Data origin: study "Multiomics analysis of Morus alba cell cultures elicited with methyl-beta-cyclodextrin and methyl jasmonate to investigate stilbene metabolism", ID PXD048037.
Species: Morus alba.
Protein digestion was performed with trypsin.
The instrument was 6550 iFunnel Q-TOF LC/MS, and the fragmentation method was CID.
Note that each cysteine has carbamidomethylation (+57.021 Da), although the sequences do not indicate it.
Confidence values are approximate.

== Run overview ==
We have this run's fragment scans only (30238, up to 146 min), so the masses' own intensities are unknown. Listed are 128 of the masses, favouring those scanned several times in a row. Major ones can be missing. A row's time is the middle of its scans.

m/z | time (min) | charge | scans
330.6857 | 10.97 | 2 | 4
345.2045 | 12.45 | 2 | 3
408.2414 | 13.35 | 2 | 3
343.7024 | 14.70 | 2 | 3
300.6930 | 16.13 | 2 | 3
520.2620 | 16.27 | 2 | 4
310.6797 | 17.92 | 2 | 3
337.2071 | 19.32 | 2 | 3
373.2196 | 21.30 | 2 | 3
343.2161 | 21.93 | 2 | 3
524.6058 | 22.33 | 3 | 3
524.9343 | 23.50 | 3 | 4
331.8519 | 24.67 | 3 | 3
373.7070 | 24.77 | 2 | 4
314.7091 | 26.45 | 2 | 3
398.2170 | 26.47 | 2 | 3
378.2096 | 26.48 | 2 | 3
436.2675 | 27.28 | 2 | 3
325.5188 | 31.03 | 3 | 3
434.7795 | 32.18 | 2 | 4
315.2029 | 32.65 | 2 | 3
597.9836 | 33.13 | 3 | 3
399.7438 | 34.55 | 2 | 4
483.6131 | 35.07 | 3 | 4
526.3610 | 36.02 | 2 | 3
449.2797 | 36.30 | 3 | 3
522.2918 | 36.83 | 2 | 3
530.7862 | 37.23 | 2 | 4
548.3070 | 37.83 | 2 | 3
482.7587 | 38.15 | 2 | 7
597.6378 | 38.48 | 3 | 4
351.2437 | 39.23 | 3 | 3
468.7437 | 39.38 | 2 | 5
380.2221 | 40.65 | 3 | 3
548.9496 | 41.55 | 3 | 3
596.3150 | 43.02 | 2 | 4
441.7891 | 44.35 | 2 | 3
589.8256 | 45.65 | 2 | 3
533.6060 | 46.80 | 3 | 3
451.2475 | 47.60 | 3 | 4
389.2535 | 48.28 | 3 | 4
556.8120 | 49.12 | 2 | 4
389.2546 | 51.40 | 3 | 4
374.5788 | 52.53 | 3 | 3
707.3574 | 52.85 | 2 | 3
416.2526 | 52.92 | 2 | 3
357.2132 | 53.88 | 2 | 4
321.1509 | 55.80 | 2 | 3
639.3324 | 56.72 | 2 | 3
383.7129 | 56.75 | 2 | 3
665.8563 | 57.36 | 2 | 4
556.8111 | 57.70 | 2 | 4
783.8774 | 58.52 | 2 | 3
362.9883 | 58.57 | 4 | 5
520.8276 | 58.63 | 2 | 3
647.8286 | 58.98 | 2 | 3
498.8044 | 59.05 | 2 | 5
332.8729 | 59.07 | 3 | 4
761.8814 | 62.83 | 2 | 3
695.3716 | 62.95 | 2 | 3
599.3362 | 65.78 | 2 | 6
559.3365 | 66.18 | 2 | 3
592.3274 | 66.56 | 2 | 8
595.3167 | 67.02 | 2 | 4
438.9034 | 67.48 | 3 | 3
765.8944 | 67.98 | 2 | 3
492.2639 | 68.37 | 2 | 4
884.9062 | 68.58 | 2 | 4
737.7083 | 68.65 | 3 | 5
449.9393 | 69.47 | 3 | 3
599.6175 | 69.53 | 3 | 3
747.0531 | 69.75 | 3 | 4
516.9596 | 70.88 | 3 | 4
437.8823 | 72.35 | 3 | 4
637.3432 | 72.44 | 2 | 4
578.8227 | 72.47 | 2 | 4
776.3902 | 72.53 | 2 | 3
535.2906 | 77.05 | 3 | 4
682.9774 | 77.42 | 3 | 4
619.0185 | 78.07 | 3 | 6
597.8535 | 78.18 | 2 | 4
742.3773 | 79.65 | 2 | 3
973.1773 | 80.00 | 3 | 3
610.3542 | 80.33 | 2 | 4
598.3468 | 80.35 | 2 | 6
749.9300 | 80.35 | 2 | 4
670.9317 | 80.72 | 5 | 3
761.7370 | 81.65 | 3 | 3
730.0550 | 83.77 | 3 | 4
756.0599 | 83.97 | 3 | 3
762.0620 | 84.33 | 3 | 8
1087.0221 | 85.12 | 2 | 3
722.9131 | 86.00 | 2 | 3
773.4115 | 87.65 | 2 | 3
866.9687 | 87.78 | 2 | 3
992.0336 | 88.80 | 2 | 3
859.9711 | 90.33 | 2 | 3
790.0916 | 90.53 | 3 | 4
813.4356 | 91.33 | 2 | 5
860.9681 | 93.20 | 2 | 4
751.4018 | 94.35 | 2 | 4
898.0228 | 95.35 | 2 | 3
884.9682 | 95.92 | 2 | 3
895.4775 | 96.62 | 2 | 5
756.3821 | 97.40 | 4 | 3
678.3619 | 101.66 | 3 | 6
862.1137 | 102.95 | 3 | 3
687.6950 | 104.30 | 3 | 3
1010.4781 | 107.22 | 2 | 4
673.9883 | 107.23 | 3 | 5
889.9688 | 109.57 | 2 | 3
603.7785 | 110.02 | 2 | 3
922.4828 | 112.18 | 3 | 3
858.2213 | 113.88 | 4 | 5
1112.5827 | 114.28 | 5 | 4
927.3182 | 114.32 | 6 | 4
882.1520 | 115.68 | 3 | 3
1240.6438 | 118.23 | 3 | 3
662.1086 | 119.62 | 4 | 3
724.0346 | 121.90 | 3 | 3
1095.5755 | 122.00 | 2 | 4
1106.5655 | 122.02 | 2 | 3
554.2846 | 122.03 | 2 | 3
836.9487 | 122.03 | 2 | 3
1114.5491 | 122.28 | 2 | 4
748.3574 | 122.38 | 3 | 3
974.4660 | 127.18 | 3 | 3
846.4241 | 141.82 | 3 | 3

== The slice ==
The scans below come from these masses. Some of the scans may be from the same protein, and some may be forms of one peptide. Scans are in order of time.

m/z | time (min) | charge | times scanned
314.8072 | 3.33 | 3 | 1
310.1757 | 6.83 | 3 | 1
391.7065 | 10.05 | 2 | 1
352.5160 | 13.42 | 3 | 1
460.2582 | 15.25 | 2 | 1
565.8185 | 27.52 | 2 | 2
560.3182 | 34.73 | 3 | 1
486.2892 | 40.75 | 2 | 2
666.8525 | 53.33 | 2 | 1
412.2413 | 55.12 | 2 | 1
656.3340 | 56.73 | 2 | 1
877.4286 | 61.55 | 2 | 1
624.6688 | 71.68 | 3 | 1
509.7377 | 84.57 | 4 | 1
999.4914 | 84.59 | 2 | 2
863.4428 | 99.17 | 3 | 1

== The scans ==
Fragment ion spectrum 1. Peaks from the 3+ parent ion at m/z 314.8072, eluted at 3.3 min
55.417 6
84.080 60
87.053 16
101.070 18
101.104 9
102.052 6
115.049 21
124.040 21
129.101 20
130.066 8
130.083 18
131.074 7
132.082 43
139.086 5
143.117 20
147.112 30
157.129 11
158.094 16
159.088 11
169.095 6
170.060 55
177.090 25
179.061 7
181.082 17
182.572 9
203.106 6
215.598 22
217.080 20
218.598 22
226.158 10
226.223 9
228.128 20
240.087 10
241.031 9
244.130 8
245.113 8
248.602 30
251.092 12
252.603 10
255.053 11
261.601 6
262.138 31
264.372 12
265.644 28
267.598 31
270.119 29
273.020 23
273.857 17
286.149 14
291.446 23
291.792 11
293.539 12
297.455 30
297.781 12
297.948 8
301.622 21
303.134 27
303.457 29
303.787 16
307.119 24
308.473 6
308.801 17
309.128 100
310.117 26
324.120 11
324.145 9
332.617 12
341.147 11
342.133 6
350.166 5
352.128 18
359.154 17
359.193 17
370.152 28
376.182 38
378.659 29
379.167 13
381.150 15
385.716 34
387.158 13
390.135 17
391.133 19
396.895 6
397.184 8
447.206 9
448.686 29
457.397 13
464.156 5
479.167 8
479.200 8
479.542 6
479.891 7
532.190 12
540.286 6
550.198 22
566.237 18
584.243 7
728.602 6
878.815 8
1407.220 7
Peptide call: WHGDANDK
Posterior probability: 0.98
From: Calreticulin (L484_004111, W9RAX3, Morus notabilis)
Ions assigned: 84.080 imm. K-NH3; 129.101 y1-H2O; 147.112 y1; 215.598 y4-NH3^2; 244.130 y2-H2O; 245.113 y2-NH3; 248.602 b4^2; 262.138 y2; 301.622 y6-NH3^2; 308.801 p-H2O^3; 309.128 p-NH3^3; 324.145 b2; 341.147 b6^2; 359.154 y3-NH3; 370.152 y7-NH3^2; 376.182 y3; 381.150 int HGDA; 390.135 b7-NH3^2

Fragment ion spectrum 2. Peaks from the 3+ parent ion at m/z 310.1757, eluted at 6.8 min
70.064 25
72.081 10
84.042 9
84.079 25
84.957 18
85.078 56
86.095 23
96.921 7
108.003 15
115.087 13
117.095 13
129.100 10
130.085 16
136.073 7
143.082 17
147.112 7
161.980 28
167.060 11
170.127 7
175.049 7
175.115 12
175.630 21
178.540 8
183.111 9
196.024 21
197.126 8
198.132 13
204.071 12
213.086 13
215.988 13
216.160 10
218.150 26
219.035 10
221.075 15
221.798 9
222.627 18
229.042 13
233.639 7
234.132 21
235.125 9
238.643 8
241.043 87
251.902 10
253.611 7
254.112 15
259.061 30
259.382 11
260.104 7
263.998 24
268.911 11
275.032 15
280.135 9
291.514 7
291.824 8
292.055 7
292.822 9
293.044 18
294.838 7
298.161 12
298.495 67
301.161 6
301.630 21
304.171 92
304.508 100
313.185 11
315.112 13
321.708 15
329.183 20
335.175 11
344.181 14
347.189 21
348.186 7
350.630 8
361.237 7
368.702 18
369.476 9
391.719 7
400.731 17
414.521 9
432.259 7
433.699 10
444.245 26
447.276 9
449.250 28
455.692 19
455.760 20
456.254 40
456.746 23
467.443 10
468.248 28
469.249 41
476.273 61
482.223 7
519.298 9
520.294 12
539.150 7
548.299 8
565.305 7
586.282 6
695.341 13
Peptide call: QIKDPEAK
Posterior probability: 0.99
From: Calreticulin (L484_004111, W9RAX3, Morus notabilis)
Ions assigned: 70.064 imm. P; 86.095 imm. L/I; 130.085 y1-NH3; 147.112 y1; 218.150 y2; 222.627 y4^2; 234.132 b4-H2O^2; 280.135 y5^2; 304.171 p-H2O^3; 304.508 p-H2O^3 13C; 329.183 y3-H2O; 344.181 y6^2; 347.189 y3; 391.719 y7-H2O^2; 400.731 y7^2; 444.245 y4; 468.248 b4-NH3; 565.305 b5-NH3

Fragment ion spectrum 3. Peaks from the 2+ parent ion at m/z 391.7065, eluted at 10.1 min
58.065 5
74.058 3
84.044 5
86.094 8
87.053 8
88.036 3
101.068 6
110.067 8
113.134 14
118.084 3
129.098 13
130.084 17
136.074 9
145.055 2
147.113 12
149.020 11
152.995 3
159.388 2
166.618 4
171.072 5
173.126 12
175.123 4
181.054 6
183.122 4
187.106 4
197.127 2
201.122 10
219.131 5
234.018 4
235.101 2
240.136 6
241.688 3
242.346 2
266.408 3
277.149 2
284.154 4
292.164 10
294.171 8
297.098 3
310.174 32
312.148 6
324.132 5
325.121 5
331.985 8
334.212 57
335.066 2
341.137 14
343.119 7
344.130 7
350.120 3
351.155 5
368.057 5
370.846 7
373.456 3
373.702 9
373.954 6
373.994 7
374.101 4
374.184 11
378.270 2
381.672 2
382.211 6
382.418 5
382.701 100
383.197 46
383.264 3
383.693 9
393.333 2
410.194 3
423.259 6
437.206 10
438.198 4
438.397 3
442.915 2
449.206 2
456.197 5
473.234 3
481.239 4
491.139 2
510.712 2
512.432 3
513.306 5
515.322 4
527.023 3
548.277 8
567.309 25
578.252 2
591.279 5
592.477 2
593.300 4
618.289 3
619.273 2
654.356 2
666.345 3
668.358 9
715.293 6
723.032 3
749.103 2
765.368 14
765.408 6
Peptide call: QSGSLYK
Posterior probability: 0.95
From: Calreticulin (L484_004111, W9RAX3, Morus notabilis)
Ions assigned: 84.044 imm. Q-NH3; 86.094 imm. L/I; 130.084 y1-NH3; 136.074 imm. Y; 147.113 y1; 292.164 y2-H2O; 310.174 y2; 343.119 b4-NH3; 382.701 p-H2O^2; 383.197 p-NH3^2; 423.259 y3; 473.234 b5; 567.309 y5; 618.289 b6-H2O; 619.273 b6-NH3

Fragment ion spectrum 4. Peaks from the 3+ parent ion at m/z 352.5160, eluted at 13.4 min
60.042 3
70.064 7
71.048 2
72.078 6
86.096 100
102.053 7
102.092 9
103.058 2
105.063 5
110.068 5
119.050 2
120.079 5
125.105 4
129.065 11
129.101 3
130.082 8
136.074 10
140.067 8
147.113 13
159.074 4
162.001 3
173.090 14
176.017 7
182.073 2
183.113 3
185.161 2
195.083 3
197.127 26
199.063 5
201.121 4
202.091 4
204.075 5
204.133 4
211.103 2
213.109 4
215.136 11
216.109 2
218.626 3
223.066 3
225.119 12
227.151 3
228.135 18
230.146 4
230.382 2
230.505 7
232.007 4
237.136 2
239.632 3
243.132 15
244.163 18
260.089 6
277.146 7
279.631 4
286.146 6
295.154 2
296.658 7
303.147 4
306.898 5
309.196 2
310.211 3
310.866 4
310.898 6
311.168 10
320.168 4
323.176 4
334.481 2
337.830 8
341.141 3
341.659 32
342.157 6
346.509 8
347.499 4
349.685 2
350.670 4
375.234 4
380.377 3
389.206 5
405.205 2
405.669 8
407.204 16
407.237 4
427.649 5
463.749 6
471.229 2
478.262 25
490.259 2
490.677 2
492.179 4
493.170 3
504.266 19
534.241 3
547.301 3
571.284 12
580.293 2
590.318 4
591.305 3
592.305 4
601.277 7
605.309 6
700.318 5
Peptide call: EIIETEHGK
Posterior probability: 0.98
From: N-carbamoylputrescine amidase (L484_022327, W9QRK3, Morus notabilis)
Ions assigned: 86.096 imm. L/I; 110.068 imm. H; 129.101 y1-H2O; 147.113 y1; 204.133 y2; 215.136 a2; 243.132 b2; 277.146 y5-H2O^2; 286.146 y5^2; 341.659 y6-H2O^2; 342.157 y6-NH3^2; 346.509 p-H2O^3; 350.670 y6^2; 407.204 y7^2; 463.749 y8^2; 571.284 y5; 700.318 y6

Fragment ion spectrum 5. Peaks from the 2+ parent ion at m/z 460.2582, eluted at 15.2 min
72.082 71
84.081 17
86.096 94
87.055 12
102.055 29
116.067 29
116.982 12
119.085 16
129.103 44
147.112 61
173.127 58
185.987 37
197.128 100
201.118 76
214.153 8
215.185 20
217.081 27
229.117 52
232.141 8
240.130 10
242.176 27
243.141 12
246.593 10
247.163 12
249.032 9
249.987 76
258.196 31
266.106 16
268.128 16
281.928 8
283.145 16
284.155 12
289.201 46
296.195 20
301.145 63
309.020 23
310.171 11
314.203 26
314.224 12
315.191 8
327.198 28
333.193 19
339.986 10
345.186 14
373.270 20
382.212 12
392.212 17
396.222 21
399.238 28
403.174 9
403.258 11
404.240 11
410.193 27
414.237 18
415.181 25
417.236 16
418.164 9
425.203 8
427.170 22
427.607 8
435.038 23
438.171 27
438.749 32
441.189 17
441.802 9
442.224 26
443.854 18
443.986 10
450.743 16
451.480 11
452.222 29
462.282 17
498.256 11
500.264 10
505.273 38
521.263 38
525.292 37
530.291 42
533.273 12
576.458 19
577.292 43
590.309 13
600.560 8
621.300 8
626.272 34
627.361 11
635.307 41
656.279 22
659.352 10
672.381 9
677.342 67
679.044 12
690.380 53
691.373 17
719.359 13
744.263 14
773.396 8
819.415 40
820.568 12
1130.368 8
Peptide call: unassigned

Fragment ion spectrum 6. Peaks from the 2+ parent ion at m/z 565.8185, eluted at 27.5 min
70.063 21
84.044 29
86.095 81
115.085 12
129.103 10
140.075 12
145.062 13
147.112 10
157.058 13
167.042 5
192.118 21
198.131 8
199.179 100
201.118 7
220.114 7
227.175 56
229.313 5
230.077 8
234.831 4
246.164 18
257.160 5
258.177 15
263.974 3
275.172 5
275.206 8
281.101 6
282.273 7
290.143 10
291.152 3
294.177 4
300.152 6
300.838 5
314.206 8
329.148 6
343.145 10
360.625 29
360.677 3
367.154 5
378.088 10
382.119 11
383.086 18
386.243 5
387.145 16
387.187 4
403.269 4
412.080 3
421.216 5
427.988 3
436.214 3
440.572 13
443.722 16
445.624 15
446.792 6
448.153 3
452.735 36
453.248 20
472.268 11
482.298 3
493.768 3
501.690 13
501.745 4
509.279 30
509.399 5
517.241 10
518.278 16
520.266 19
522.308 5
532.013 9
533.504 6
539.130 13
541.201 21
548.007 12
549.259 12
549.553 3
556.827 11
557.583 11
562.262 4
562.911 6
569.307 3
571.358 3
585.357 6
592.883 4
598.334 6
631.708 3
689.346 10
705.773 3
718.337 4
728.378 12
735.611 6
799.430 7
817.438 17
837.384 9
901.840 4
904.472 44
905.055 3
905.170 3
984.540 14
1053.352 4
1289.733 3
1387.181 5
Peptide call: LISGELDQKK
Posterior probability: 0.90
From: Calreticulin (L484_004111, W9RAX3, Morus notabilis)
Ions assigned: 84.044 imm. E-H2O; 86.095 imm. L/I; 129.103 y1-H2O; 147.112 y1; 199.179 a2; 227.175 b2; 258.177 y2-NH3; 275.206 y2; 300.152 int GEL; 314.206 b3; 386.243 y3-NH3; 387.187 int ISGE; 403.269 y3; 452.735 y8^2; 509.279 y9^2; 556.827 p-H2O^2; 728.378 b7; 799.430 y7-H2O; 817.438 y7; 904.472 y8; 984.540 b9

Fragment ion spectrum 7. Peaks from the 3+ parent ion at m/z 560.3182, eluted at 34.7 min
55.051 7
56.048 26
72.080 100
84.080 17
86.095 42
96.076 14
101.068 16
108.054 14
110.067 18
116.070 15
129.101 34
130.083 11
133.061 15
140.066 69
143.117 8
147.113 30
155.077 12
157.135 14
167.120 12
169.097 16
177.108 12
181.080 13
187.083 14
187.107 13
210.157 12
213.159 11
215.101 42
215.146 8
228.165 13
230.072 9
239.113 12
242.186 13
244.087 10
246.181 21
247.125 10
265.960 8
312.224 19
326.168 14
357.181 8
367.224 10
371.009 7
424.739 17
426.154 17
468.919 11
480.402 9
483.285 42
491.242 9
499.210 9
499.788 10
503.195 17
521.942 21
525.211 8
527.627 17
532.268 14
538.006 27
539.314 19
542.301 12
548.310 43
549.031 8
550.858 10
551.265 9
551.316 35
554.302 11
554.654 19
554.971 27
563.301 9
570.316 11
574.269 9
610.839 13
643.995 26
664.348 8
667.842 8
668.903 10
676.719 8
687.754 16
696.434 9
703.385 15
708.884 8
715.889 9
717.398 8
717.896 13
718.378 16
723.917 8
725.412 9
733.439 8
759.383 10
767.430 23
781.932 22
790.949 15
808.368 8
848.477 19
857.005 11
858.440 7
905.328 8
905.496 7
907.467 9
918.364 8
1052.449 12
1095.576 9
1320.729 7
Peptide call: VDQLKPGTSGHTLVVK
Posterior probability: 0.90
From: Single-stranded DNA binding protein Ssb-like OB fold domain-containing protein (L484_012156, W9R7A6, Morus notabilis)
Ions assigned: 72.080 imm. V; 84.080 imm. K-NH3; 86.095 imm. L/I; 129.101 y1-H2O; 147.113 y1; 187.107 a2; 215.101 b2; 246.181 y2; 499.788 y10^2; 539.314 y11-H2O^2; 548.310 y11^2; 554.654 p-NH3^3; 668.903 y13^2; 696.434 y6; 708.884 b14-NH3^2; 717.398 b14^2; 717.896 b14^2 13C; 723.917 y14-H2O^2; 781.932 y15-NH3^2

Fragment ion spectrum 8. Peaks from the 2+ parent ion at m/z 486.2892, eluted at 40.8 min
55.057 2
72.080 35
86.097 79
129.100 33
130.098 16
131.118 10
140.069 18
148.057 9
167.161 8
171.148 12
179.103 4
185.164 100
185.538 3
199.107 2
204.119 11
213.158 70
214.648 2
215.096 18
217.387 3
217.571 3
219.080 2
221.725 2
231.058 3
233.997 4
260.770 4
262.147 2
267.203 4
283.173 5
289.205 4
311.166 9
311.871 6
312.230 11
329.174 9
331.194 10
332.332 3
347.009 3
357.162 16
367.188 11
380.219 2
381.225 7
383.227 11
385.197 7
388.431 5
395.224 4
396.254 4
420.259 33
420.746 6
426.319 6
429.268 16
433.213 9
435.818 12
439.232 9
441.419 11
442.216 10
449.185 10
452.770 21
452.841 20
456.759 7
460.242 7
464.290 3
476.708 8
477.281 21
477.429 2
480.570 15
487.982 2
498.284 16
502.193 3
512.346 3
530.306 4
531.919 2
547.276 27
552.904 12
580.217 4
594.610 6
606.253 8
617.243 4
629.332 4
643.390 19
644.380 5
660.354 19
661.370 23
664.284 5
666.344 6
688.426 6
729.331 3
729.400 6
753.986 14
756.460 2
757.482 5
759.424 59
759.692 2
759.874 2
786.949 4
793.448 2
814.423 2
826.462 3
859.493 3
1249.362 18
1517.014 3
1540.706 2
Peptide call: LVVLSEPSK
Posterior probability: 0.90
From: Uncharacterized protein (L484_013349, W9S8E7, Morus notabilis)
Ions assigned: 72.080 imm. V; 86.097 imm. L/I; 185.164 a2; 213.158 b2; 312.230 b3; 331.194 y3; 380.219 y7^2; 420.746 y8-H2O^2; 460.242 y4; 477.281 p-H2O^2; 512.346 b5; 547.276 y5; 660.354 y6; 759.424 y7

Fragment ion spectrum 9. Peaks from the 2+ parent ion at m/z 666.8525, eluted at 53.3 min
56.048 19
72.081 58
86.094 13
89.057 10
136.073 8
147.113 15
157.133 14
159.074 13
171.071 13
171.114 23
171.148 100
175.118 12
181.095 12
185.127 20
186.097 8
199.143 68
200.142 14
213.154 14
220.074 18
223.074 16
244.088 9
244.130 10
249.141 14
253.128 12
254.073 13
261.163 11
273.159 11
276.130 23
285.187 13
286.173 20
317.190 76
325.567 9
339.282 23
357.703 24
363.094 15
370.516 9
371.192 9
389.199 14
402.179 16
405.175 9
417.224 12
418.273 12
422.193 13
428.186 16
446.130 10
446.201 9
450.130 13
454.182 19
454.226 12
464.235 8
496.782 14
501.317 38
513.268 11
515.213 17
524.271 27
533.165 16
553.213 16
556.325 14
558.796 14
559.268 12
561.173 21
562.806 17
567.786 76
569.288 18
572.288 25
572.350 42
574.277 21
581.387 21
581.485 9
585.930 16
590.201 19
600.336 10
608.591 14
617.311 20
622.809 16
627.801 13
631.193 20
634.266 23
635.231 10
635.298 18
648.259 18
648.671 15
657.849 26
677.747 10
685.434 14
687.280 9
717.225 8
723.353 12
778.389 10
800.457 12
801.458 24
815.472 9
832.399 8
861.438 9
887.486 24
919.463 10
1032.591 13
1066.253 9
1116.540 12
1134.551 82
Peptide call: VVSCSDIAAIAAR
Posterior probability: 0.99
From: Peroxidase (L484_001961, W9SM58, Morus notabilis)
Ions assigned: 72.081 imm. V; 86.094 imm. L/I; 157.133 int IA-CO; 171.148 a2; 175.118 y1; 185.127 int IA; 199.143 b2; 286.173 b3; 317.190 y3; 363.094 int CSD; 371.192 int DIAA; 428.186 b4-H2O; 446.201 b4; 501.317 y5; 524.271 y10^2; 559.268 y11-NH3^2; 567.786 y11^2; 572.350 y6; 617.311 y12^2; 648.259 b6; 657.849 p-H2O^2; 685.434 y7; 800.457 y8; 832.399 b8; 887.486 y9; 1116.540 y11-H2O; 1134.551 y11

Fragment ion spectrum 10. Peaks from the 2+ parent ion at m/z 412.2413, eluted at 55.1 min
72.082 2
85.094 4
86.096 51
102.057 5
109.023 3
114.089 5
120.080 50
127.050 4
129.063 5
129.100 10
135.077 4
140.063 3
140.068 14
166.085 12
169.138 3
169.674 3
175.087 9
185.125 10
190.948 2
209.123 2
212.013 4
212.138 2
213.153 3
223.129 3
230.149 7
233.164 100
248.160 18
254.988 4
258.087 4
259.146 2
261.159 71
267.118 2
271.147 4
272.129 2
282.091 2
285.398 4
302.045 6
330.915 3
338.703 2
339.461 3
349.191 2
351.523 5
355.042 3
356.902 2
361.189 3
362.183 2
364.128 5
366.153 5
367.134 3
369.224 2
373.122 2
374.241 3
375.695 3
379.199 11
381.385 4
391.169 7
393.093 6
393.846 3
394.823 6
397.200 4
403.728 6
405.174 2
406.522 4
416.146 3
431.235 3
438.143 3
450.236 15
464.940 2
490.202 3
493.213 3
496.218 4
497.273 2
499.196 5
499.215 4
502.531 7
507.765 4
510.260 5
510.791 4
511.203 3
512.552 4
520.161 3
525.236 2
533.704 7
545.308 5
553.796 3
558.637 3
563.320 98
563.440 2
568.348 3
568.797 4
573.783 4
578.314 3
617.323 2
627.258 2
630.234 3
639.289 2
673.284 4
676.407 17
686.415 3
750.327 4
Peptide call: FIIAMTK
Posterior probability: 0.95
From: Peroxidase (L484_001961, W9SM58, Morus notabilis)
Ions assigned: 86.096 imm. L/I; 120.080 imm. F; 129.100 y1-H2O; 230.149 y2-H2O; 233.164 a2; 248.160 y2; 261.159 b2; 338.703 y6^2; 361.189 y3-H2O; 374.241 b3; 379.199 y3; 403.728 p-NH3^2; 450.236 y4; 545.308 y5-H2O; 563.320 y5; 676.407 y6

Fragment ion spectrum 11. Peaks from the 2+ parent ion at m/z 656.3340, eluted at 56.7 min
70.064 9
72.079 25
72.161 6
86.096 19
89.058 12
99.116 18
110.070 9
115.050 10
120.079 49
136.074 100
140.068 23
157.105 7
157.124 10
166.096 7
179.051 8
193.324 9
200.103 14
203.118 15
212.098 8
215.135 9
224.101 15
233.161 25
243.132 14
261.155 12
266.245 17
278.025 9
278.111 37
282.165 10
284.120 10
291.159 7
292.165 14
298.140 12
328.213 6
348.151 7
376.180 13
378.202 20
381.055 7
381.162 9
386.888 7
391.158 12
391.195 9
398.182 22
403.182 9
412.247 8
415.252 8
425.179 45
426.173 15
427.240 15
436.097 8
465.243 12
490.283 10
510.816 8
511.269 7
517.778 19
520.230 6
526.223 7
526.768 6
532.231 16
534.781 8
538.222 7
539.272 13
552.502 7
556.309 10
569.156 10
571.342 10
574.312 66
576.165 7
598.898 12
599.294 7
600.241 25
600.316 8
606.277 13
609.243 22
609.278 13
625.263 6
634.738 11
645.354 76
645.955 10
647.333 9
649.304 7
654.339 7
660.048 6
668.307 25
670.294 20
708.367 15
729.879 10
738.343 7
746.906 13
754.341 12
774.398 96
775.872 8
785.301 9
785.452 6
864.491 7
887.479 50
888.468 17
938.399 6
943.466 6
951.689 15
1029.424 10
Peptide call: GGYFLEAPVSGSK
Posterior probability: 0.99
From: Putative oxidoreductase (L484_027144, W9S144, Morus notabilis)
Ions assigned: 70.064 imm. P; 72.079 imm. V; 86.096 imm. L/I; 115.050 b2; 120.079 imm. F; 136.074 imm. Y; 243.132 int LE; 278.111 b3; 298.140 int EAP; 378.202 y4; 425.179 b4; 517.778 y10^2; 556.309 y6-H2O; 574.312 y6; 645.354 y7; 647.333 p-H2O^2; 649.304 b6-H2O; 738.343 b7; 774.398 y8; 887.479 y9

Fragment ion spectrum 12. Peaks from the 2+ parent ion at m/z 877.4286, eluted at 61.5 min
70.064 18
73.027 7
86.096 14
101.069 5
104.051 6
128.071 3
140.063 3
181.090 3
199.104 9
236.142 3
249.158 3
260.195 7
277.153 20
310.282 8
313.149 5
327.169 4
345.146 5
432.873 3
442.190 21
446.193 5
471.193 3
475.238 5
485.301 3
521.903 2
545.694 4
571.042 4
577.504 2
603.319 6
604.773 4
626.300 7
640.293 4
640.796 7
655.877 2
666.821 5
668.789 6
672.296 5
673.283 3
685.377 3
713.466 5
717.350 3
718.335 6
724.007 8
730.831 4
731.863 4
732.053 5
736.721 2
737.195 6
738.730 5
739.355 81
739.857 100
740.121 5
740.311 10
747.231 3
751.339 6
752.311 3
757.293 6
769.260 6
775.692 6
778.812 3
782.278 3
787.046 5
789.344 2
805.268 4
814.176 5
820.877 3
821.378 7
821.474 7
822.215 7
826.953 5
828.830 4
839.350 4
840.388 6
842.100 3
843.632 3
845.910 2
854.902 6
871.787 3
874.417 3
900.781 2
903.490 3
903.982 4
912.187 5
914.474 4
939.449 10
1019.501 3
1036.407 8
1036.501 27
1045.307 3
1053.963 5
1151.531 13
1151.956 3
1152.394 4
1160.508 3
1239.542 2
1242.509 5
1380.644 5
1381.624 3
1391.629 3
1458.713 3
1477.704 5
Peptide call: LYPTQDPVMDQTFAK
Posterior probability: 0.99
From: Peroxidase (L484_001961, W9SM58, Morus notabilis)
Ions assigned: 70.064 imm. P; 86.096 imm. L/I; 101.069 imm. Q; 104.051 imm. M; 249.158 a2; 277.153 b2; 442.190 int PTQD; 603.319 b5; 640.293 y11^2; 672.296 int PVMDQT; 718.335 b6; 730.831 y13-NH3^2; 739.355 y13^2; 739.857 y13^2 13C; 820.877 y14^2; 840.388 y7; 914.474 b8; 939.449 y8; 1019.501 y9-NH3; 1036.501 y9; 1151.531 y10; 1160.508 b10; 1380.644 y12; 1477.704 y13

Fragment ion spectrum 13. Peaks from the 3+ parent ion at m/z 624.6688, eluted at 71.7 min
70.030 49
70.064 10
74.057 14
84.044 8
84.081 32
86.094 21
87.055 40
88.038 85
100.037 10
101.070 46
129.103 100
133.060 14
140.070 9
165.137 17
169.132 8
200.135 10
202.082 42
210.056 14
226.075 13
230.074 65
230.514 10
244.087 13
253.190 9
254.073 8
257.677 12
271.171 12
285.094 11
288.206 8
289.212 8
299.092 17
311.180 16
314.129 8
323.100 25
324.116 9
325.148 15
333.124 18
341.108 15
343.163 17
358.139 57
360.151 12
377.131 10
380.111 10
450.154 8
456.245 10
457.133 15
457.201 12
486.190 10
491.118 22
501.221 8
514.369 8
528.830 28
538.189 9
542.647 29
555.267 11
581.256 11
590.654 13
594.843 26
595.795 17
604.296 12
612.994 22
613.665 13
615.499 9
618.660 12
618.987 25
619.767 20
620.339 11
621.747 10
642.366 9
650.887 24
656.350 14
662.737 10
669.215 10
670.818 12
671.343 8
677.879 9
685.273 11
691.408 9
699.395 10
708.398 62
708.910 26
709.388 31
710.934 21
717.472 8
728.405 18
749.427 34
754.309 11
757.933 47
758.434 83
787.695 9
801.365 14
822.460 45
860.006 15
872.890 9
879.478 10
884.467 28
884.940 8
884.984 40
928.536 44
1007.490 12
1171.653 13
Peptide call: NDQVDLMKPDTTIILR
Posterior probability: 0.99
From: Single-stranded DNA binding protein Ssb-like OB fold domain-containing protein (L484_012156, W9R7A6, Morus notabilis)
Ions assigned: 70.064 imm. P; 84.044 imm. Q-NH3; 84.081 imm. K-NH3; 86.094 imm. L/I; 87.055 a1; 88.038 imm. D; 101.070 imm. Q; 202.082 a2; 230.074 b2; 271.171 y2-NH3; 288.206 y2; 341.108 b3-NH3; 343.163 int DQV; 358.139 b3; 456.245 int QVDL; 457.201 b4; 514.369 y4; 528.830 y9^2; 618.660 p-H2O^3; 618.987 p-NH3^3; 642.366 y11-NH3^2; 650.887 y11^2; 670.818 b12-H2O^2; 699.395 y12-H2O^2; 708.398 y12^2; 749.427 y13-NH3^2; 757.933 y13^2; 758.434 y13^2 13C; 879.478 y15^2; 928.536 y8

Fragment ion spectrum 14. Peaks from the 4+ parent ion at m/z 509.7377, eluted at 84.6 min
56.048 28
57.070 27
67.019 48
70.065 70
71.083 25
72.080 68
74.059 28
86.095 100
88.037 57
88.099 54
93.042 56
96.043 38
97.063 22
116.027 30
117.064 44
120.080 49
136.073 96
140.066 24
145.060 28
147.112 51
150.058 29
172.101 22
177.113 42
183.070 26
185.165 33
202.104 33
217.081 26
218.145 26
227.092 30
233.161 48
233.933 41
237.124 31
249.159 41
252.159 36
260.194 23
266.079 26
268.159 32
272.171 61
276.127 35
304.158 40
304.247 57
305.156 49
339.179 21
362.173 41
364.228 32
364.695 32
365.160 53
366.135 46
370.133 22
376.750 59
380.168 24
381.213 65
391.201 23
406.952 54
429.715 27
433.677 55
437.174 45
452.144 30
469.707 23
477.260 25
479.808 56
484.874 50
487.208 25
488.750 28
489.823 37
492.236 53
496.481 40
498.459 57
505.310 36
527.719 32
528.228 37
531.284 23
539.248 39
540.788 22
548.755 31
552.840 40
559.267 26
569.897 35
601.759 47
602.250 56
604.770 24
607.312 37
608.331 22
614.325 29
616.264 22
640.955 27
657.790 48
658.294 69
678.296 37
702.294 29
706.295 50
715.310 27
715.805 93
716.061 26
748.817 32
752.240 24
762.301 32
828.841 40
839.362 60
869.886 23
Peptide call: unidentified

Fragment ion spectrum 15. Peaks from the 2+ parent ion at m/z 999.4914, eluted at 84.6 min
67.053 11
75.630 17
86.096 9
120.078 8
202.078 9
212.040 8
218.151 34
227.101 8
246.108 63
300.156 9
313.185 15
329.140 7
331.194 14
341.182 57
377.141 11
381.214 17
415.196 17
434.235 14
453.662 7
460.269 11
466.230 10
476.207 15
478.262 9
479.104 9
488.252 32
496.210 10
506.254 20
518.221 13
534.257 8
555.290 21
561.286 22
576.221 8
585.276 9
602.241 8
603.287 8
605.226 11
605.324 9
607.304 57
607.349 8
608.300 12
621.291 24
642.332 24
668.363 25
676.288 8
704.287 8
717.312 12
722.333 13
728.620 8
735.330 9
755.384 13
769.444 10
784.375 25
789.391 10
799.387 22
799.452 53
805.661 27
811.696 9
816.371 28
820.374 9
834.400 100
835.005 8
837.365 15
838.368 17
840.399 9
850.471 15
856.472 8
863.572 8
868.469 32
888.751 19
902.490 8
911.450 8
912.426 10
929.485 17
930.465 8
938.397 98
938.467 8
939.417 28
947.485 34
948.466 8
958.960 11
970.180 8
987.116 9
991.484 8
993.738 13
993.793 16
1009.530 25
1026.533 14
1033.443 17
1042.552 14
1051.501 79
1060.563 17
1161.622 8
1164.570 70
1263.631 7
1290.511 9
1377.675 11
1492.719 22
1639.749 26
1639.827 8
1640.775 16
Peptide call: SGTLFDNVLITDDPEYAK
Posterior probability: 0.99
From: Calreticulin (L484_004111, W9RAX3, Morus notabilis)
Ions assigned: 86.096 imm. L/I; 120.078 imm. F; 218.151 y2; 227.101 int PE; 246.108 b3; 341.182 b4-H2O; 381.214 y3; 478.262 a5; 488.252 b5-H2O; 506.254 b5; 603.287 b6-H2O; 607.304 y5; 621.291 b6; 717.312 b7-H2O; 722.333 y6; 735.330 b7; 834.400 b8; 837.365 y7; 929.485 b9-H2O; 930.465 b9-NH3; 938.397 y8; 947.485 b9; 1042.552 b10-H2O; 1051.501 y9; 1060.563 b10; 1161.622 b11; 1164.570 y10; 1263.631 y11; 1377.675 y12; 1492.719 y13

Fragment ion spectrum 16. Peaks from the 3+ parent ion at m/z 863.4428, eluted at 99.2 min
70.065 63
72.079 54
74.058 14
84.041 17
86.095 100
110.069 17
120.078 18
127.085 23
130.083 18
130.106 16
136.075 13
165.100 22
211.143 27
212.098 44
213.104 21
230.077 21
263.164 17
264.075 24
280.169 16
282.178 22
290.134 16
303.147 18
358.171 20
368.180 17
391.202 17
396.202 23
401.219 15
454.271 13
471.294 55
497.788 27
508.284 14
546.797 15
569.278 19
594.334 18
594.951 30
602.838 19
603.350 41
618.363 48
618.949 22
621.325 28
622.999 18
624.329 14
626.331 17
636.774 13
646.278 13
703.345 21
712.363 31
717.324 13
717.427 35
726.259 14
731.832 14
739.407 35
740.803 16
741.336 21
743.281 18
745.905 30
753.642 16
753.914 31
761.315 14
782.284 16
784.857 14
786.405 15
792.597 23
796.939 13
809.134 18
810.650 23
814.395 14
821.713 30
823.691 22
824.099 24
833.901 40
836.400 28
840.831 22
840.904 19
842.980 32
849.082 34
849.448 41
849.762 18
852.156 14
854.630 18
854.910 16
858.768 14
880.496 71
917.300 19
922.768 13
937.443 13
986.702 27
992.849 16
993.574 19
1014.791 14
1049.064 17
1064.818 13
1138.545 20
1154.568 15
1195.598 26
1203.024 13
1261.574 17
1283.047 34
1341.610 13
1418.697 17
Peptide call: APLIDNPDFK(carb)DDPNLYVFPNLK
Posterior probability: 0.85
Next best: something unlisted, 0.15
From: Calreticulin (L484_004111, W9RAX3, Morus notabilis)
Ions assigned: 70.065 imm. P; 72.079 imm. V; 86.095 imm. L/I; 120.078 imm. F; 136.075 imm. Y; 282.178 b3; 454.271 y4-NH3; 471.294 y4; 569.278 b10-NH3^2; 594.334 y10-NH3^2; 602.838 y10^2; 618.363 y5; 624.329 b6; 646.278 int PDFK(carb)D; 717.427 y6; 741.336 b13^2; 836.400 b8; 854.910 b15^2; 880.496 y7; 993.574 y8; 1154.568 b10

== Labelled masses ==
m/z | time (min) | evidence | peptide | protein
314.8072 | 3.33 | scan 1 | WHGDANDK | Calreticulin (W9RAX3)
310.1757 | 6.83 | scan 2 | QIKDPEAK | Calreticulin (W9RAX3)
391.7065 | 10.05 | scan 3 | QSGSLYK | Calreticulin (W9RAX3)
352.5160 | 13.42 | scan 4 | EIIETEHGK | N-carbamoylputrescine amidase (W9QRK3)
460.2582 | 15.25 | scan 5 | no label | -
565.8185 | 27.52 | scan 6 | LISGELDQKK | Calreticulin (W9RAX3)
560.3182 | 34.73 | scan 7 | VDQLKPGTSGHTLVVK | Single-stranded DNA binding protein Ssb-like OB fold domain-containing protein (W9R7A6)
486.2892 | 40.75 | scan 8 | LVVLSEPSK | Uncharacterized protein (W9S8E7)
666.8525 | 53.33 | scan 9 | VVSCSDIAAIAAR | Peroxidase (W9SM58)
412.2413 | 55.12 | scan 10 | FIIAMTK | Peroxidase (W9SM58)
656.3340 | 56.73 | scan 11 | GGYFLEAPVSGSK | Putative oxidoreductase (W9S144)
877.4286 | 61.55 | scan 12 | LYPTQDPVMDQTFAK | Peroxidase (W9SM58)
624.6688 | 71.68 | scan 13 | NDQVDLMKPDTTIILR | Single-stranded DNA binding protein Ssb-like OB fold domain-containing protein (W9R7A6)
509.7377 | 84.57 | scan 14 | no label | -
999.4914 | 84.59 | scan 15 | SGTLFDNVLITDDPEYAK | Calreticulin (W9RAX3)
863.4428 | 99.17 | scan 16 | APLIDNPDFK(carb)DDPNLYVFPNLK | Calreticulin (W9RAX3)

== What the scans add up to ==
- Scans 1, 2, 3, 6, 15 and 16: 6 peptides of Calreticulin (L484_004111, W9RAX3, Morus notabilis). These scans cover residues 63-70, 118-127, 198-204, 213-220, 304-325 and 336-353 of its 438 residues.
- Scans 7 and 13: 2 peptides of Single-stranded DNA binding protein Ssb-like OB fold domain-containing protein (L484_012156, W9R7A6, Morus notabilis). These scans cover residues 28-43 and 84-99 of its 149 residues.
- Scans 9, 10 and 12: 3 peptides of Peroxidase (L484_001961, W9SM58, Morus notabilis). These scans cover residues 129-141, 219-233 and 303-309 of its 350 residues.